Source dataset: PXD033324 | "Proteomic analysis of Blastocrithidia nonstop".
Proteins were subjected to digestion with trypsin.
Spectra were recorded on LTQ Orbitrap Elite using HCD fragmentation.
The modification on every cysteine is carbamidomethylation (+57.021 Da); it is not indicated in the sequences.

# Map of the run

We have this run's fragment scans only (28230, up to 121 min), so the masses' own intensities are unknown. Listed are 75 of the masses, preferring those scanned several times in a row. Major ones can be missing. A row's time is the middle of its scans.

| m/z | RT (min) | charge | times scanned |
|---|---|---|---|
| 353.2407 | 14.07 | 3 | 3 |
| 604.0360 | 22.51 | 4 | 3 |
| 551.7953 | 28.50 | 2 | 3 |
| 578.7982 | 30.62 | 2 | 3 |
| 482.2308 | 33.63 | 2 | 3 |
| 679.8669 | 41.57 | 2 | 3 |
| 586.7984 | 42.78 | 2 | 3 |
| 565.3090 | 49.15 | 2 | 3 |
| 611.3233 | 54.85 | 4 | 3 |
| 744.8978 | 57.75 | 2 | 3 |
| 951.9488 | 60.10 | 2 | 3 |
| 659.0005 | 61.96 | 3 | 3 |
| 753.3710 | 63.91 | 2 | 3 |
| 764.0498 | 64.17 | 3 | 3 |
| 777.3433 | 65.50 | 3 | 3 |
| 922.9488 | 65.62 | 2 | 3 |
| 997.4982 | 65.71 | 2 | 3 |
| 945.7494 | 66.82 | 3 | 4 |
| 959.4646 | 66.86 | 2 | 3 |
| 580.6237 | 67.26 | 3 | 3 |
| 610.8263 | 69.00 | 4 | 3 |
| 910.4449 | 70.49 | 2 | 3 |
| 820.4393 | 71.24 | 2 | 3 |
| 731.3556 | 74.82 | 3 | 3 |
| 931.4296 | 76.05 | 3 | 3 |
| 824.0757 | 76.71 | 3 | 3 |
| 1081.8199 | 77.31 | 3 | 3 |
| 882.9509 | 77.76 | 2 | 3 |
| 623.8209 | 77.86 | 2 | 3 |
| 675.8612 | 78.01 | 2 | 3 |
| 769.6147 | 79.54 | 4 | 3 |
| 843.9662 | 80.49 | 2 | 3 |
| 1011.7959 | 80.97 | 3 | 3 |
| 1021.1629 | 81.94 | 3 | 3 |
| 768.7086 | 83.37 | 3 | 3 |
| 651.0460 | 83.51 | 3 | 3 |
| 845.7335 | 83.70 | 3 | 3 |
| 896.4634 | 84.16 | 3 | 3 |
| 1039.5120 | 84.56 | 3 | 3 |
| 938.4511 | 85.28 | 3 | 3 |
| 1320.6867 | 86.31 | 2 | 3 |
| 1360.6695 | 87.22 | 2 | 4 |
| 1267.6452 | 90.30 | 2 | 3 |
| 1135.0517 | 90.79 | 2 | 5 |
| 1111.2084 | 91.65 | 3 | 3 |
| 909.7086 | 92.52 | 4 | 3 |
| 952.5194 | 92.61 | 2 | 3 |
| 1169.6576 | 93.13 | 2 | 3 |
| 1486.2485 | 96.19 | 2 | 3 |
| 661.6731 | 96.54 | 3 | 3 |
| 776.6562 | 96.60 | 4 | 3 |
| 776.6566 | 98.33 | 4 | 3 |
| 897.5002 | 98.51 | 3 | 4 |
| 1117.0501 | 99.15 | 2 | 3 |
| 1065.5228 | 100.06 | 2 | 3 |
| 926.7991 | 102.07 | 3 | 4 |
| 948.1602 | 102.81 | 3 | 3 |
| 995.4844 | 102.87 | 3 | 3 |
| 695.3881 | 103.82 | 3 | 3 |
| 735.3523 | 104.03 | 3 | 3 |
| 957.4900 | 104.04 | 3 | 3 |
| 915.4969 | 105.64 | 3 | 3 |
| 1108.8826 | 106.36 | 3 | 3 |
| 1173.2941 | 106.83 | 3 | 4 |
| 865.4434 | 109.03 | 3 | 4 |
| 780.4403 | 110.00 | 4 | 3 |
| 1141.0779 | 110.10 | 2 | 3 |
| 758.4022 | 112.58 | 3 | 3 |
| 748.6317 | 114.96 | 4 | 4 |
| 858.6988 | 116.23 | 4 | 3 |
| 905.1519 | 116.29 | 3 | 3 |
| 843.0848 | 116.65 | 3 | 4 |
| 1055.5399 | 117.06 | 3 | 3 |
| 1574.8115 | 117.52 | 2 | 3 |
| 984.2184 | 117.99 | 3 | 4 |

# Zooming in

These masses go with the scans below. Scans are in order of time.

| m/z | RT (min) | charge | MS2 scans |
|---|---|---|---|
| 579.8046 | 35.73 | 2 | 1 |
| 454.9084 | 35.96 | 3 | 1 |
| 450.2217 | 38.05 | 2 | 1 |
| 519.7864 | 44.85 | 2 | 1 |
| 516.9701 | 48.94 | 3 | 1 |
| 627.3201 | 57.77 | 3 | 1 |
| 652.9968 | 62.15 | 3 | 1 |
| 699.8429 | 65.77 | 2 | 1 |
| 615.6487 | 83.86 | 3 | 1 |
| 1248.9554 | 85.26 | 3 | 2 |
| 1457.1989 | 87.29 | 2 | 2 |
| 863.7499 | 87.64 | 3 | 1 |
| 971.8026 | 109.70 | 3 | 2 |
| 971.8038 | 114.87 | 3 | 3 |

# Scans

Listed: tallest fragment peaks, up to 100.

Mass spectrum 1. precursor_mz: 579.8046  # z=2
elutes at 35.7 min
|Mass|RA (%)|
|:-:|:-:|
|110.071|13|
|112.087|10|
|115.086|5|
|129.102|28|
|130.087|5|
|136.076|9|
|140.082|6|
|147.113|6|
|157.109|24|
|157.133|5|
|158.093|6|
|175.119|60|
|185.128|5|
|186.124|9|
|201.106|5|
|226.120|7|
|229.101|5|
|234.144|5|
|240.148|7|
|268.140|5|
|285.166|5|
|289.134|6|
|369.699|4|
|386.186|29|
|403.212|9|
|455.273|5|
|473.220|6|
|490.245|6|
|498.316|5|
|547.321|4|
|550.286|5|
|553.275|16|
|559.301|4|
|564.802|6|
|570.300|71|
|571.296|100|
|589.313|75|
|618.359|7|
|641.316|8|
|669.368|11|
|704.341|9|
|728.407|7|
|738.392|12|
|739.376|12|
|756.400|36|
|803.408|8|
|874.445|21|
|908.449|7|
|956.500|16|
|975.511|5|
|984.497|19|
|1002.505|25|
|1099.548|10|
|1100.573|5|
Sequence: RQAVDVSPMR, 99%
Matched peaks:
Imm-R-NH3	112.09
y1-H2O	157.11
y1-NH3	158.09
y1	175.12
int. PM-CO	201.11
int. PM	229.10
b2-NH3	268.14
b2	285.17
y2-NH3	289.13
b7-H2O²⁺	369.70
y3-NH3	386.19
y3	403.21
b4	455.27
y4-NH3	473.22
y4	490.25
b5-NH3	553.28
b5	570.30
p-NH3²⁺	571.30
y5	589.31
b6	669.37
y6	704.34
a7	728.41
b7-H2O	738.39
b7-NH3	739.38
b7	756.40
y7	803.41
y8	874.45
a9	956.50
b9	984.50
y9	1002.51

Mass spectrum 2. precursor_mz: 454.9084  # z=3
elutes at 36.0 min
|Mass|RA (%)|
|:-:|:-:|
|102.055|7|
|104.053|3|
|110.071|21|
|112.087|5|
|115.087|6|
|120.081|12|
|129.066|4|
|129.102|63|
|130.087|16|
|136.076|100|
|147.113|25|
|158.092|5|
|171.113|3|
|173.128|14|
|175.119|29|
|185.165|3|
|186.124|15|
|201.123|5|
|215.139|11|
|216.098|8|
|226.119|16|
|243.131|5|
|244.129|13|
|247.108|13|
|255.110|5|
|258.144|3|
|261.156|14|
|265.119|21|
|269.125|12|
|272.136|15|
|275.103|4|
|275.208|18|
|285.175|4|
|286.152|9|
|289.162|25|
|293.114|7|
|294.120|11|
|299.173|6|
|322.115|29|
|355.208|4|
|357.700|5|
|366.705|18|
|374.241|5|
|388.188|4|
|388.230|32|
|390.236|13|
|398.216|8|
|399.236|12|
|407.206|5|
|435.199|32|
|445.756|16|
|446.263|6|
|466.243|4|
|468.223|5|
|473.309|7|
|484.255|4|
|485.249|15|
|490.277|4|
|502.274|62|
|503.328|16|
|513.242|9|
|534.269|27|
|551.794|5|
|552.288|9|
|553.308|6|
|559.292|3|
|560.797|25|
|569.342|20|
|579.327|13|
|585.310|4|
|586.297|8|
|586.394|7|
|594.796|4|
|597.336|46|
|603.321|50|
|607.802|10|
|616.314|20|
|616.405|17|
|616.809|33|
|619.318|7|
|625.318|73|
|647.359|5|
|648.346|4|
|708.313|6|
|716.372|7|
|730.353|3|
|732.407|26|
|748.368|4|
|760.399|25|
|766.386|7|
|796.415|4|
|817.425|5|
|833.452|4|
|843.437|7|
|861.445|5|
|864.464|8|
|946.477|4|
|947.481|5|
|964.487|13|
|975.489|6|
Sequence: IERPTYTNVNR, 99%
Matched peaks:
Imm-E	102.06
Imm-R-NH3	112.09
Imm-Y	136.08
y1-NH3	158.09
y1	175.12
a2	215.14
int. TN	216.10
b2	243.13
int. TY-H2O	247.11
int. TY	265.12
y2-NH3	272.14
int. ER	286.15
y2	289.16
b5²⁺	299.17
int. RPT	355.21
y3	388.23
b3	399.24
int. ERPT	484.26
y4-NH3	485.25
y4	502.27
y9-H2O²⁺	551.79
y9-NH3²⁺	552.29
y9²⁺	560.80
a5	569.34
b5-H2O	579.33
y5-H2O	585.31
y5-NH3	586.30
b5	597.34
y5	603.32
y10-H2O²⁺	616.31
y10-NH3²⁺	616.81
y10²⁺	625.32
a6	732.41
y6-H2O	748.37
b6	760.40
y6	766.39
a7	833.45
b7-H2O	843.44
b7	861.45
y8-H2O	946.48
y8	964.49
b8	975.49

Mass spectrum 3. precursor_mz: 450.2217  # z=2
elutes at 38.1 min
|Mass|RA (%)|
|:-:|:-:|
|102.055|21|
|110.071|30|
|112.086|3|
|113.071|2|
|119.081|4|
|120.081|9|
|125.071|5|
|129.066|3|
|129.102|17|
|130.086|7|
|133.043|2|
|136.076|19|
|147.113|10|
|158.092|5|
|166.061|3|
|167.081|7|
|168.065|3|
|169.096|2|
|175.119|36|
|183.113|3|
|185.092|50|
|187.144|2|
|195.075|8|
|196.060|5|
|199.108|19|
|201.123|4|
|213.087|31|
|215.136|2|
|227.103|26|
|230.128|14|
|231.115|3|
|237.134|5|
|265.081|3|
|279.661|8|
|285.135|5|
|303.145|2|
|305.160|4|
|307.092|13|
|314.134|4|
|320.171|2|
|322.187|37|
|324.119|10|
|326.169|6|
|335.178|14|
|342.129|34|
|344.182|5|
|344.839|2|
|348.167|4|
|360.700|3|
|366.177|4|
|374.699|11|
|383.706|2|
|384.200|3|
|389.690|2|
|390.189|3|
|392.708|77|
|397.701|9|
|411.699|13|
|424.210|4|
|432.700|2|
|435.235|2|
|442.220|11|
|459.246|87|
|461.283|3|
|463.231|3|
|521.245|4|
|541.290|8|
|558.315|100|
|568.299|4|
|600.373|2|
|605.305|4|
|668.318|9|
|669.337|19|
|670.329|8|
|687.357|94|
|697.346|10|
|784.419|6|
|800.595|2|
Sequence: DPEVHFR, 99%
Matched peaks:
Imm-E	102.06
Imm-H	110.07
Imm-R-NH3	112.09
Imm-F	120.08
y1-NH3	158.09
y1	175.12
a2	185.09
b2-H2O	195.08
int. PE-CO	199.11
b2	213.09
int. PE	227.10
int. VH	237.13
y4²⁺	279.66
int. HF	285.14
y2-NH3	305.16
a3	314.13
y2	322.19
b3-H2O	324.12
int. PEV	326.17
y5-H2O²⁺	335.18
b3	342.13
y5²⁺	344.18
int. EVH-H2O	348.17
int. EVH	366.18
y6-H2O²⁺	383.71
y6-NH3²⁺	384.20
y6²⁺	392.71
y3-NH3	442.22
y3	459.25
int. PEVH	463.23
y4-NH3	541.29
y4	558.32
y5-NH3	670.33
y5	687.36

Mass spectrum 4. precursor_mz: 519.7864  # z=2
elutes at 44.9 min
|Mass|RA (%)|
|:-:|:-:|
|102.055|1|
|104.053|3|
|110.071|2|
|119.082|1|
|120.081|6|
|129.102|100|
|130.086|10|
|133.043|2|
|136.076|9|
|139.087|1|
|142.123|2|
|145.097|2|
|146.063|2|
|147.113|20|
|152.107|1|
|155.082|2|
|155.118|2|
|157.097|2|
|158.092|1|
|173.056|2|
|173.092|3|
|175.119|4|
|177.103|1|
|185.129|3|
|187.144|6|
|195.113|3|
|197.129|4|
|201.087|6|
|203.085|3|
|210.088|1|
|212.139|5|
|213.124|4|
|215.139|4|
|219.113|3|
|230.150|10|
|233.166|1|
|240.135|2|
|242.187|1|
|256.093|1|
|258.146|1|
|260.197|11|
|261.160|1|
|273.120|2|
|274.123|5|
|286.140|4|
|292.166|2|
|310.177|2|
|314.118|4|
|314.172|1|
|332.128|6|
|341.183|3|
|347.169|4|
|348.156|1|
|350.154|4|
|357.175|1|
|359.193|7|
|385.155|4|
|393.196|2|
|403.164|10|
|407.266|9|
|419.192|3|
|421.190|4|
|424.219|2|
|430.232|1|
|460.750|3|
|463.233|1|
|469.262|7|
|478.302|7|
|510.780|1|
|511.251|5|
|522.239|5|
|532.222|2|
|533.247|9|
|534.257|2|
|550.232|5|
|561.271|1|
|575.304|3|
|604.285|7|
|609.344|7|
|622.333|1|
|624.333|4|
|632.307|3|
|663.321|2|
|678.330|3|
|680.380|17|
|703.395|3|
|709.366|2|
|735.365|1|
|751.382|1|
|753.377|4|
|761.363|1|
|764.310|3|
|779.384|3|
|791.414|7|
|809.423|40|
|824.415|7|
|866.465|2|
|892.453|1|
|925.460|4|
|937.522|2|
Sequence: TKEAMAFLK, 99%
Matched peaks:
Imm-E	102.06
Imm-M	104.05
Imm-F	120.08
y1-H2O	129.10
y1-NH3	130.09
y1	147.11
b2-H2O	212.14
b2-NH3	213.12
b2	230.15
y2-H2O	242.19
y2	260.20
int. AMA	274.12
int. EAM-H2O	314.12
int. EAM	332.13
b3-H2O	341.18
int. MAF	350.15
b3	359.19
int. EAMA	403.16
y3	407.27
int. AMAF	421.19
b4	430.23
y8-NH3²⁺	460.75
y8²⁺	469.26
y4	478.30
p-H2O²⁺	510.78
b5	561.27
y5	609.34
b6	632.31
y6	680.38
a7	751.38
b7-H2O	761.36
b7	779.38
y7-H2O	791.41
y7	809.42
b8	892.45
y8	937.52

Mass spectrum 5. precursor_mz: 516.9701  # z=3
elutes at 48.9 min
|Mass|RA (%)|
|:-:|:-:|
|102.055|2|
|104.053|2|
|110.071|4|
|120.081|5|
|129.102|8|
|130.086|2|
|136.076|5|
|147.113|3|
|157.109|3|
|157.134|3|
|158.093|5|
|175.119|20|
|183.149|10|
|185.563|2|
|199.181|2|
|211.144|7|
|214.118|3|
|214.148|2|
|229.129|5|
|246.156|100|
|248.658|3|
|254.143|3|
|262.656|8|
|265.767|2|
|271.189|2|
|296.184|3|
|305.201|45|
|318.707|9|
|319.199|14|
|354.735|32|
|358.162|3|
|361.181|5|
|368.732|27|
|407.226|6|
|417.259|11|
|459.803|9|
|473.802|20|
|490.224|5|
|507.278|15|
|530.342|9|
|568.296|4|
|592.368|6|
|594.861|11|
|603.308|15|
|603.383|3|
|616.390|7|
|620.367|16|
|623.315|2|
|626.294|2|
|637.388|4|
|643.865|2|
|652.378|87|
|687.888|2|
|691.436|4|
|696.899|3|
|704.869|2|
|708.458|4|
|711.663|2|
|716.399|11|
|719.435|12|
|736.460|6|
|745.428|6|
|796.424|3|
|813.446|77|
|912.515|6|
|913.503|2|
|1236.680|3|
Sequence: RRPNIVPIIEDAR, 99%
Matched peaks:
Imm-E	102.06
b2²⁺	157.11
y1-NH3	158.09
y1	175.12
int. PI-CO	183.15
int. PI	211.14
y2-NH3	229.13
y2	246.16
b4-NH3²⁺	254.14
b4²⁺	262.66
b2-NH3	296.18
b5²⁺	319.20
int. IED	358.16
y3	361.18
b6²⁺	368.73
y7²⁺	407.23
b7²⁺	417.26
b8²⁺	473.80
y4	490.22
b4-NH3	507.28
b9²⁺	530.34
int. PIIED	568.30
b10²⁺	594.86
y5	603.31
b5-NH3	620.37
b5	637.39
b11-NH3²⁺	643.87
b11²⁺	652.38
b12²⁺	687.89
y12²⁺	696.90
a6	708.46
y6	716.40
b6-NH3	719.44
b6	736.46
y7-NH3	796.42
y7	813.45
y8	912.52
y11	1236.68

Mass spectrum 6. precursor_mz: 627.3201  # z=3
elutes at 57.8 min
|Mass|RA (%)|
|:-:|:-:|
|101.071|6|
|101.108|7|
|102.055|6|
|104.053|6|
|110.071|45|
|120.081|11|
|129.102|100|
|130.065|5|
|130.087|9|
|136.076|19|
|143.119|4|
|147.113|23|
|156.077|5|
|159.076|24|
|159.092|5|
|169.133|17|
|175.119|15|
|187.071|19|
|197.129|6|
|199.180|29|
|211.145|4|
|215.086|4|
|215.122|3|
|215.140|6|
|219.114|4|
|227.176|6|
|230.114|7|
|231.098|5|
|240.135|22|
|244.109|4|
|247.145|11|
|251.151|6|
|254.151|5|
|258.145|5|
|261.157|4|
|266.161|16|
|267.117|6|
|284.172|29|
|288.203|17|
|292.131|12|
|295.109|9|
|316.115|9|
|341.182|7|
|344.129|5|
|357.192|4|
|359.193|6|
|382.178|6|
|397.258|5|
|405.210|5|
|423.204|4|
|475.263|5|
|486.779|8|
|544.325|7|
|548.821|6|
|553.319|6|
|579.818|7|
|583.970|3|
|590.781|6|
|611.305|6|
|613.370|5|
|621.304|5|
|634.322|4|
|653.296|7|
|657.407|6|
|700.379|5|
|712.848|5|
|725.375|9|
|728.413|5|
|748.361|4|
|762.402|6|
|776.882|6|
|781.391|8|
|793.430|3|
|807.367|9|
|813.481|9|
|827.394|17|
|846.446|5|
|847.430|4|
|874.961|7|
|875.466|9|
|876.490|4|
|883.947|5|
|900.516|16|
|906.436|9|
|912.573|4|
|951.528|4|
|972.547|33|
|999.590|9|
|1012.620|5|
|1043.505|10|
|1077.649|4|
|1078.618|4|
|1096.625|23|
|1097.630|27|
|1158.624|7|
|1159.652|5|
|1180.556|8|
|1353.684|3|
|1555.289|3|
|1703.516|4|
Sequence: IITQMLHHVADLSCNK, 99%
Matched peaks:
Imm-Q	101.07
Imm-K	101.11
Imm-M	104.05
Imm-H	110.07
y1-H2O	129.10
y1-NH3	130.09
y1	147.11
a2	199.18
b2	227.18
y2	261.16
y10²⁺	590.78
y5	621.30
y12²⁺	712.85
y13²⁺	776.88
y7	807.37
y14²⁺	827.39
y15²⁺	883.95
y8	906.44
y9	1043.51
y10	1180.56

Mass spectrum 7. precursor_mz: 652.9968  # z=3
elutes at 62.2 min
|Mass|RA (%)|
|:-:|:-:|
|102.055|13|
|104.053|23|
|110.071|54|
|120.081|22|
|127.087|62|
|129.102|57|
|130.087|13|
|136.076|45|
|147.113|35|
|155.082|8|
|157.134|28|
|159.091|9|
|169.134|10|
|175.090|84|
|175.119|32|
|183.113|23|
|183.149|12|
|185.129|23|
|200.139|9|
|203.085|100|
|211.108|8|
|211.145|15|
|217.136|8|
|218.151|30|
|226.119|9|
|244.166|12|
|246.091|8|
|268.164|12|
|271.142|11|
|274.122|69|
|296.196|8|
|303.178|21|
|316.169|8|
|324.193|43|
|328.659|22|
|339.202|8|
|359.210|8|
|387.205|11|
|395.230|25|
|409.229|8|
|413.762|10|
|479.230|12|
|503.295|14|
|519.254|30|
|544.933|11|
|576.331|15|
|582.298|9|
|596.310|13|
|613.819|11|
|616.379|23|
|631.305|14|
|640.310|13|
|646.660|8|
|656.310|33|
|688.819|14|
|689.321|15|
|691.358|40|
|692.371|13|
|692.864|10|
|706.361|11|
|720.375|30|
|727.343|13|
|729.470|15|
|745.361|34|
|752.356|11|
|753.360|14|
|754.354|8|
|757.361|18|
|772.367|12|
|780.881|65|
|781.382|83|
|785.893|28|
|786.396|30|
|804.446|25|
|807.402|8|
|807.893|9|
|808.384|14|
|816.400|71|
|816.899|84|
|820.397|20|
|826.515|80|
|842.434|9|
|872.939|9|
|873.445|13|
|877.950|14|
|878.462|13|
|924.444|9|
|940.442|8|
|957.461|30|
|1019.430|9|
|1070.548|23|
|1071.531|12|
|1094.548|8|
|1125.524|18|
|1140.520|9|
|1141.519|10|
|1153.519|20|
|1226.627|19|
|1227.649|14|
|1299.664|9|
Sequence: AMALMGGVGVLHNNCTIAK, 99%
Matched peaks:
Imm-M	104.05
Imm-H	110.07
y1-H2O	129.10
y1-NH3	130.09
y1	147.11
a2	175.09
y2-H2O	200.14
b2	203.09
y2	218.15
int. MGG	246.09
int. GGVG	271.14
b3	274.12
int. MAL	316.17
a4	359.21
b4	387.21
y8²⁺	479.23
y11²⁺	613.82
y6-NH3	689.32
y6	706.36
y14²⁺	720.38
b15-H2O²⁺	754.35
y15²⁺	785.89
y15²⁺ iso1	786.40
y7	820.40
y16²⁺	842.43
y17²⁺	877.95
y8-NH3	940.44
y8	957.46
y9	1070.55
y11	1226.63

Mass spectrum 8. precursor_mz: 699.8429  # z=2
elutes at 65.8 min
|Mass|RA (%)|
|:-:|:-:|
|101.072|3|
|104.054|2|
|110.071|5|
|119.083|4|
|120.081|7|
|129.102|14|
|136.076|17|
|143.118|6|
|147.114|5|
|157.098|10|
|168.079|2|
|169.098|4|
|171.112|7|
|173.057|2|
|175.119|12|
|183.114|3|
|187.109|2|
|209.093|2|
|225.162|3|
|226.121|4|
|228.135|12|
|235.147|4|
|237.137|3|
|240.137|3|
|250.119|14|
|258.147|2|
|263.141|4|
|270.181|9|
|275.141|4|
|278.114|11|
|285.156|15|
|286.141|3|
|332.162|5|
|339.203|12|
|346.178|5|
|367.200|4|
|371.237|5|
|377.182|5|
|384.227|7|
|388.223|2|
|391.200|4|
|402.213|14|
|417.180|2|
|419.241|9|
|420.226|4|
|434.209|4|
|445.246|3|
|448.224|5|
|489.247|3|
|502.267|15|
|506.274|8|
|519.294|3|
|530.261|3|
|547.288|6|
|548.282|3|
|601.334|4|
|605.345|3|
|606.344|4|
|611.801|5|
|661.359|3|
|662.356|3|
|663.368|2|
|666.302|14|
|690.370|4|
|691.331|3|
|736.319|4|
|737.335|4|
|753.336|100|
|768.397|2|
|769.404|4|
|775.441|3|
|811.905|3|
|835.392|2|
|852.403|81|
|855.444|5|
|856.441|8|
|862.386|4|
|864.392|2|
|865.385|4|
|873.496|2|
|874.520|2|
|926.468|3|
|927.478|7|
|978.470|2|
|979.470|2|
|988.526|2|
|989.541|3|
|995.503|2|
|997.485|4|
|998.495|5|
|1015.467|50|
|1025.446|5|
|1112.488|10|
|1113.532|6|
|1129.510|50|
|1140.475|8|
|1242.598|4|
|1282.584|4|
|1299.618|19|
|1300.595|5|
Sequence: VGLNYVSCSPFR, 99%
Matched peaks:
Imm-F	120.08
a2	129.10
Imm-Y	136.08
int. GL-CO	143.12
b2	157.10
int. VS-H2O	169.10
int. GL	171.11
y1	175.12
int. VS	187.11
int. LN	228.14
int. YV-CO	235.15
int. NY-CO	250.12
int. YV	263.14
b3	270.18
int. NY	278.11
int. GLN	285.16
int. SPF	332.16
b4-NH3	367.20
int. NYV	377.18
b4	384.23
int. LNY	391.20
y3-NH3	402.21
y3	419.24
y4-NH3	489.25
y4	506.27
a5	519.29
b5-NH3	530.26
b5	547.29
y5	666.30
p-NH3²⁺	691.33
y6	753.34
y7	852.40
y8	1015.47
y9-NH3	1112.49
y9	1129.51
y10	1242.60
y11-NH3	1282.58
y11	1299.62

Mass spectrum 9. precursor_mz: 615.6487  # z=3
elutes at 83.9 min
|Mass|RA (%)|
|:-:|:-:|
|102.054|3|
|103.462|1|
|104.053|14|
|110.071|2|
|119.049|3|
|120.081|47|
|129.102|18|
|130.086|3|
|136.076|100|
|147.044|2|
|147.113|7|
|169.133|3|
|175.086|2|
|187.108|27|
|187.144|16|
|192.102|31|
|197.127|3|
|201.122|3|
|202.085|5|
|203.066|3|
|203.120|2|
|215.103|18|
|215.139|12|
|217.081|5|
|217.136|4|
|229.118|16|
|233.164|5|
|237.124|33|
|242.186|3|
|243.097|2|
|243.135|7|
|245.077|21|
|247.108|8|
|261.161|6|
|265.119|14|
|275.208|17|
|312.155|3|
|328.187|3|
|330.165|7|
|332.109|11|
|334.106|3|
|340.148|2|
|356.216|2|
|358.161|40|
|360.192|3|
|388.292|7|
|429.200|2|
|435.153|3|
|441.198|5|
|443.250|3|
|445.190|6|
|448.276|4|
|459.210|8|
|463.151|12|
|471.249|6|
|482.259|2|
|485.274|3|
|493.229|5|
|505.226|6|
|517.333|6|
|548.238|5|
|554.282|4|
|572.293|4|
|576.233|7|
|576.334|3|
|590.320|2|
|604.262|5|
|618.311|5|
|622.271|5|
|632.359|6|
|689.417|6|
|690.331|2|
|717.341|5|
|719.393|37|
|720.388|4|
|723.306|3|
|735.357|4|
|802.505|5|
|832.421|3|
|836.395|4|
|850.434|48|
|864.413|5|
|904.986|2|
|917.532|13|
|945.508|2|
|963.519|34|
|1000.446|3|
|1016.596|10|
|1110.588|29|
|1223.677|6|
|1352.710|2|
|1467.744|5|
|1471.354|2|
Sequence: YTLDELFLMSDEIKK, 99%
Matched peaks:
Imm-E	102.05
Imm-M	104.05
Imm-F	120.08
y1-H2O	129.10
y1-NH3	130.09
Imm-Y	136.08
y1	147.11
int. TL-CO	187.14
int. TL-H2O	197.13
int. LD-CO	201.12
int. SD	203.07
int. TL	215.14
int. DE-CO	217.08
int. LD	229.12
int. LF-CO	233.16
a2	237.12
int. IK	242.19
int. EL	243.14
int. DE	245.08
b2-H2O	247.11
int. LF	261.16
b2	265.12
y2	275.21
int. TLD-H2O	312.16
int. TLD	330.17
int. SDE	332.11
int. MSD	334.11
int. LDE-H2O	340.15
int. LDE	358.16
b3-H2O	360.19
y3	388.29
int. SDEI	445.19
int. TLDE	459.21
int. MSDE	463.15
y8²⁺	482.26
b4	493.23
int. DELF	505.23
y4	517.33
b5-H2O	604.26
b5	622.27
y5	632.36
b6-H2O	717.34
y6	719.39
b6	735.36
y7-H2O	832.42
y7	850.43
b7-H2O	864.41
y8-H2O	945.51
y8	963.52
y9	1110.59
y10	1223.68
y11	1352.71
y12	1467.74

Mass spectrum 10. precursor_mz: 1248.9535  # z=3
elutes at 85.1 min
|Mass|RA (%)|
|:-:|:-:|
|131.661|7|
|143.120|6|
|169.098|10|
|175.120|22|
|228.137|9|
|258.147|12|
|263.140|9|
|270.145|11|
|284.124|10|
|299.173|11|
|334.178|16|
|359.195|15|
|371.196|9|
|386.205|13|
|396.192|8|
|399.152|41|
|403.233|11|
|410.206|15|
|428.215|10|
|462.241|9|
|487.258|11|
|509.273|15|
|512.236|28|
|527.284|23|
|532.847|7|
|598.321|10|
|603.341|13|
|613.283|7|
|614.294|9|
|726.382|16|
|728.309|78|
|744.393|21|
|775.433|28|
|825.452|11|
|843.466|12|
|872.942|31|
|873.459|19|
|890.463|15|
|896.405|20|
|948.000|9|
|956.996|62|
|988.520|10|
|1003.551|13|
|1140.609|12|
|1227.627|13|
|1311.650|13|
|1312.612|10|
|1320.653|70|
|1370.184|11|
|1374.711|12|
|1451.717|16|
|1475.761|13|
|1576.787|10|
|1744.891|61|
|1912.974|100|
Sequence: GSITSVQAVYVPADDITDPAPATTFSHLDATTVLDR, 99%
Matched peaks:
int. PA	169.10
y1	175.12
int. VQ	228.14
b3	258.15
int. VY	263.14
int. PAT	270.15
int. PAD	284.12
int. VQA	299.17
int. AVY	334.18
b4	359.20
int. PATT	371.20
y3-NH3	386.21
int. PADD	399.15
y3	403.23
b5-H2O	428.22
int. PADDI	512.24
b6-H2O	527.28
int. PADDIT	613.28
b8-H2O	726.38
b8	744.39
y7	775.43
b9-H2O	825.45
b9	843.47
y16²⁺	872.94
y8	890.46
y18-H2O²⁺	948.00
y18²⁺	957.00
b10-H2O	988.52
y9	1003.55
y10	1140.61
y11	1227.63
y25-H2O²⁺	1311.65
y25²⁺	1320.65
y26²⁺	1370.18
y12	1374.71
y27²⁺	1451.72
y13	1475.76
y16	1744.89
y18	1912.97

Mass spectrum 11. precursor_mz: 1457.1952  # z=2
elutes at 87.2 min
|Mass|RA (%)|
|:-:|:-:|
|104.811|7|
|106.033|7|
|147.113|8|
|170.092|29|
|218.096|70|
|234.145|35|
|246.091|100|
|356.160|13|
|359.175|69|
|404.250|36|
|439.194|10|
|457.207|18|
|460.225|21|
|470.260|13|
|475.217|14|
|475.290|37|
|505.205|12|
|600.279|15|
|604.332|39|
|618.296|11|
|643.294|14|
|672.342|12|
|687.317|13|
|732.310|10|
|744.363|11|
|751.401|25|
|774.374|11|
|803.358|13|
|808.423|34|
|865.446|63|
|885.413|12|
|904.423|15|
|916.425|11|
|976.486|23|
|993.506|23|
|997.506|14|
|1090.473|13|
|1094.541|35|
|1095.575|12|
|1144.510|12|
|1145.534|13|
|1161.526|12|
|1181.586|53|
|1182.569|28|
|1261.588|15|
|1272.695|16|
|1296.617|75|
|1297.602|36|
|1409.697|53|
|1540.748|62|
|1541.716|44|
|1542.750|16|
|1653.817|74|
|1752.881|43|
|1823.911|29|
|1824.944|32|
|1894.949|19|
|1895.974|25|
Sequence: NMITGTSQADAAVLMIDSTQGGFEAGISK, 99%
Matched peaks:
y1	147.11
a2	218.10
y2	234.15
b2	246.09
b3	359.18
y4	404.25
b4	460.23
y5	475.29
b6-H2O	600.28
y6	604.33
b6	618.30
b7-H2O	687.32
y7	751.40
y8	808.42
y9	865.45
b9	904.42
y10-NH3	976.49
y10	993.51
b11	1090.47
y11	1094.54
b12-NH3	1144.51
b12	1161.53
y12	1181.59
y13	1296.62
y14	1409.70
y15	1540.75
y16	1653.82
y17	1752.88
y18	1823.91
y19	1894.95

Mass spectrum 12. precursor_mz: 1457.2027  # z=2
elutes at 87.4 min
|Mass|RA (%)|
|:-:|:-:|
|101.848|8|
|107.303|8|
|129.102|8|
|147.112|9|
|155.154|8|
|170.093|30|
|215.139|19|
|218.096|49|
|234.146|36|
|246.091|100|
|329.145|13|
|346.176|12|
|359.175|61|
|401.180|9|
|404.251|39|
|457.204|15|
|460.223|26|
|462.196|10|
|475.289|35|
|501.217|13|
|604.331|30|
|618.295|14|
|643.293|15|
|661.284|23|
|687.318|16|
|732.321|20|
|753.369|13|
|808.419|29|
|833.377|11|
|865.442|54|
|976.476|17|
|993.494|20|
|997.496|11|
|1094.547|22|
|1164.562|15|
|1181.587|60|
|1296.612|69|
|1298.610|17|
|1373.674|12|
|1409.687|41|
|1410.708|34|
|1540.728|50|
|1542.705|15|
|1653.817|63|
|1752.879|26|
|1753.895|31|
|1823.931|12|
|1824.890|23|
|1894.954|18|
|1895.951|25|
Same precursor as scan 11 and at about the same time. Recurring here: scan 11's y12, y13, y14, y15, y16, y17, y18 and y19.
Sequence: NMITGTSQADAAVLMIDSTQGGFEAGISK, 99%
Matched peaks:
y1-H2O	129.10
y1	147.11
int. IT	215.14
a2	218.10
y2	234.15
b2	246.09
int. ADAA	329.15
b3	359.18
y4	404.25
b4	460.22
y5	475.29
y6	604.33
b6	618.30
b7-H2O	687.32
y8	808.42
b8	833.38
y9	865.44
y10-NH3	976.48
y10	993.49
y11	1094.55
y12-NH3	1164.56
y12	1181.59
y13	1296.61
b14	1373.67
y14	1409.69
y15	1540.73
y16	1653.82
y17	1752.88
y17 iso1	1753.90
y18	1823.93
y19	1894.95
y19 iso1	1895.95

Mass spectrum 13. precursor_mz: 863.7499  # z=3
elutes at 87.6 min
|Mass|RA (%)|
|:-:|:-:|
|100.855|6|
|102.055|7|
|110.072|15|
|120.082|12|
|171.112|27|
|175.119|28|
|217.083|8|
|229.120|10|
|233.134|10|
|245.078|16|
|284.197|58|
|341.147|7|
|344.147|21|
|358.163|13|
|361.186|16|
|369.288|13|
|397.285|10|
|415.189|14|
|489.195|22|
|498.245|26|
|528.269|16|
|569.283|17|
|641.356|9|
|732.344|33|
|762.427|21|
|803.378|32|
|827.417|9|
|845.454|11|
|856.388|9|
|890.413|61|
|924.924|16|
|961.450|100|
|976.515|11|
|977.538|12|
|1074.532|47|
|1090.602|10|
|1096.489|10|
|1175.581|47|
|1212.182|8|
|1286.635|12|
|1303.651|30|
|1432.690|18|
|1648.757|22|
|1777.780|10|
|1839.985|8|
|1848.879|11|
Sequence: unidentified

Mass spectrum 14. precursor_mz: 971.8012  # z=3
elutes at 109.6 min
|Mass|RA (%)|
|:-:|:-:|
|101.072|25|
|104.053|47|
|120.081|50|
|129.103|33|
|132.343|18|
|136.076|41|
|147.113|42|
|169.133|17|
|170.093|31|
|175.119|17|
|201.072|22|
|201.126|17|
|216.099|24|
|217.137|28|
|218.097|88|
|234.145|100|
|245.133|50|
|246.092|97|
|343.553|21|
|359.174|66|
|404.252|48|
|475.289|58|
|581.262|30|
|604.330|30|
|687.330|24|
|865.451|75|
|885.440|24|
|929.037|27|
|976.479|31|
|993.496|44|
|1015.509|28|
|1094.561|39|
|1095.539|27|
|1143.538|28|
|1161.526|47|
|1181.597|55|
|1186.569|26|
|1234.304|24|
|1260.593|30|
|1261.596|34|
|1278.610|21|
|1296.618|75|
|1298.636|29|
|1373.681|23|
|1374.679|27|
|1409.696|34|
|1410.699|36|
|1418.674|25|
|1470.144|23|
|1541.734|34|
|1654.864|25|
Same neutral mass as scan 11, in a different charge state, but 22 min later. The peaks in common include that scan's y5, y6, y9, y10, y11, y12, y13 and y14.
Sequence: NMITGTSQADAAVLMIDSTQGGFEAGISK, 99%
Matched peaks:
Imm-Q	101.07
Imm-M	104.05
Imm-F	120.08
y1-H2O	129.10
y1	147.11
int. IS	201.13
int. SQ	216.10
int. MI-CO	217.14
a2	218.10
y2	234.15
int. MI	245.13
b2	246.09
b3	359.17
y4	404.25
y5	475.29
y6	604.33
y9	865.45
y10-NH3	976.48
y10	993.50
y11	1094.56
b12	1161.53
y12	1181.60
b13	1260.59
b13 iso1	1261.60
y13-H2O	1278.61
y13	1296.62
b14	1373.68
b14 iso1	1374.68
y14	1409.70
y14 iso1	1410.70

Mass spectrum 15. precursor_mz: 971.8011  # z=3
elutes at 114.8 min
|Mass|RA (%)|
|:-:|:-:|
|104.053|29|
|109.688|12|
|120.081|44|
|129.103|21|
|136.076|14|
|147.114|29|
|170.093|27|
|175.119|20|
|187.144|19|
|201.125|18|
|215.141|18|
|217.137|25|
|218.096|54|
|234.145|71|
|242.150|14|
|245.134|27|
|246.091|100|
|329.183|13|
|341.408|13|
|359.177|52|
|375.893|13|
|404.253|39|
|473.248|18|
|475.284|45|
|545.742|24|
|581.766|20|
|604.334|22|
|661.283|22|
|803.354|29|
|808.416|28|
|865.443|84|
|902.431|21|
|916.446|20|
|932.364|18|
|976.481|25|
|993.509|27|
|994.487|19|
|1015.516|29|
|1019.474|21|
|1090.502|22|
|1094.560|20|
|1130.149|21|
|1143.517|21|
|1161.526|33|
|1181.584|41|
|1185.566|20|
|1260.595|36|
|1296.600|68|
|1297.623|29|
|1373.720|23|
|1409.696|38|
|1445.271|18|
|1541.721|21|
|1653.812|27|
The same precursor as scan 14, but 5 min later. The peaks in common include scan 14's y5, y6, y9, y10, y11, y12, y13 and y14.
Sequence: NMITGTSQADAAVLMIDSTQGGFEAGISK, 99%
Matched peaks:
Imm-M	104.05
Imm-F	120.08
y1-H2O	129.10
y1	147.11
int. IT-CO	187.14
int. IS	201.13
int. IT	215.14
int. MI-CO	217.14
a2	218.10
y2	234.15
int. AAV	242.15
int. MI	245.13
b2	246.09
int. AGIS	329.18
b3	359.18
y4	404.25
int. LMID	473.25
y5	475.28
y6	604.33
y8	808.42
y9	865.44
y10-NH3	976.48
y10	993.51
b11	1090.50
y11	1094.56
b12-H2O	1143.52
b12	1161.53
y12	1181.58
b13	1260.60
y13	1296.60
y14	1409.70
y16	1653.81

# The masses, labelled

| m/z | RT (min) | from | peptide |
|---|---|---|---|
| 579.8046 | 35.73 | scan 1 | RQAVDVSPMR |
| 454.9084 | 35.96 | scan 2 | IERPTYTNVNR |
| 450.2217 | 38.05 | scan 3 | DPEVHFR |
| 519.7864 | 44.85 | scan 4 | TKEAMAFLK |
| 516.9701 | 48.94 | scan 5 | RRPNIVPIIEDAR |
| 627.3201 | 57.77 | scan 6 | IITQMLHHVADLSCNK |
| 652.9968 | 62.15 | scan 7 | AMALMGGVGVLHNNCTIAK |
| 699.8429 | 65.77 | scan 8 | VGLNYVSCSPFR |
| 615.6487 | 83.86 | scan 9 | YTLDELFLMSDEIKK |
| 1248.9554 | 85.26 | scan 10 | GSITSVQAVYVPADDITDPAPATTFSHLDATTVLDR |
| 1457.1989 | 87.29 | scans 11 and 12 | NMITGTSQADAAVLMIDSTQGGFEAGISK |
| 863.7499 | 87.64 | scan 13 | unknown |
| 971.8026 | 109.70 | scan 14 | NMITGTSQADAAVLMIDSTQGGFEAGISK |
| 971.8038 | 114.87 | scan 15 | NMITGTSQADAAVLMIDSTQGGFEAGISK |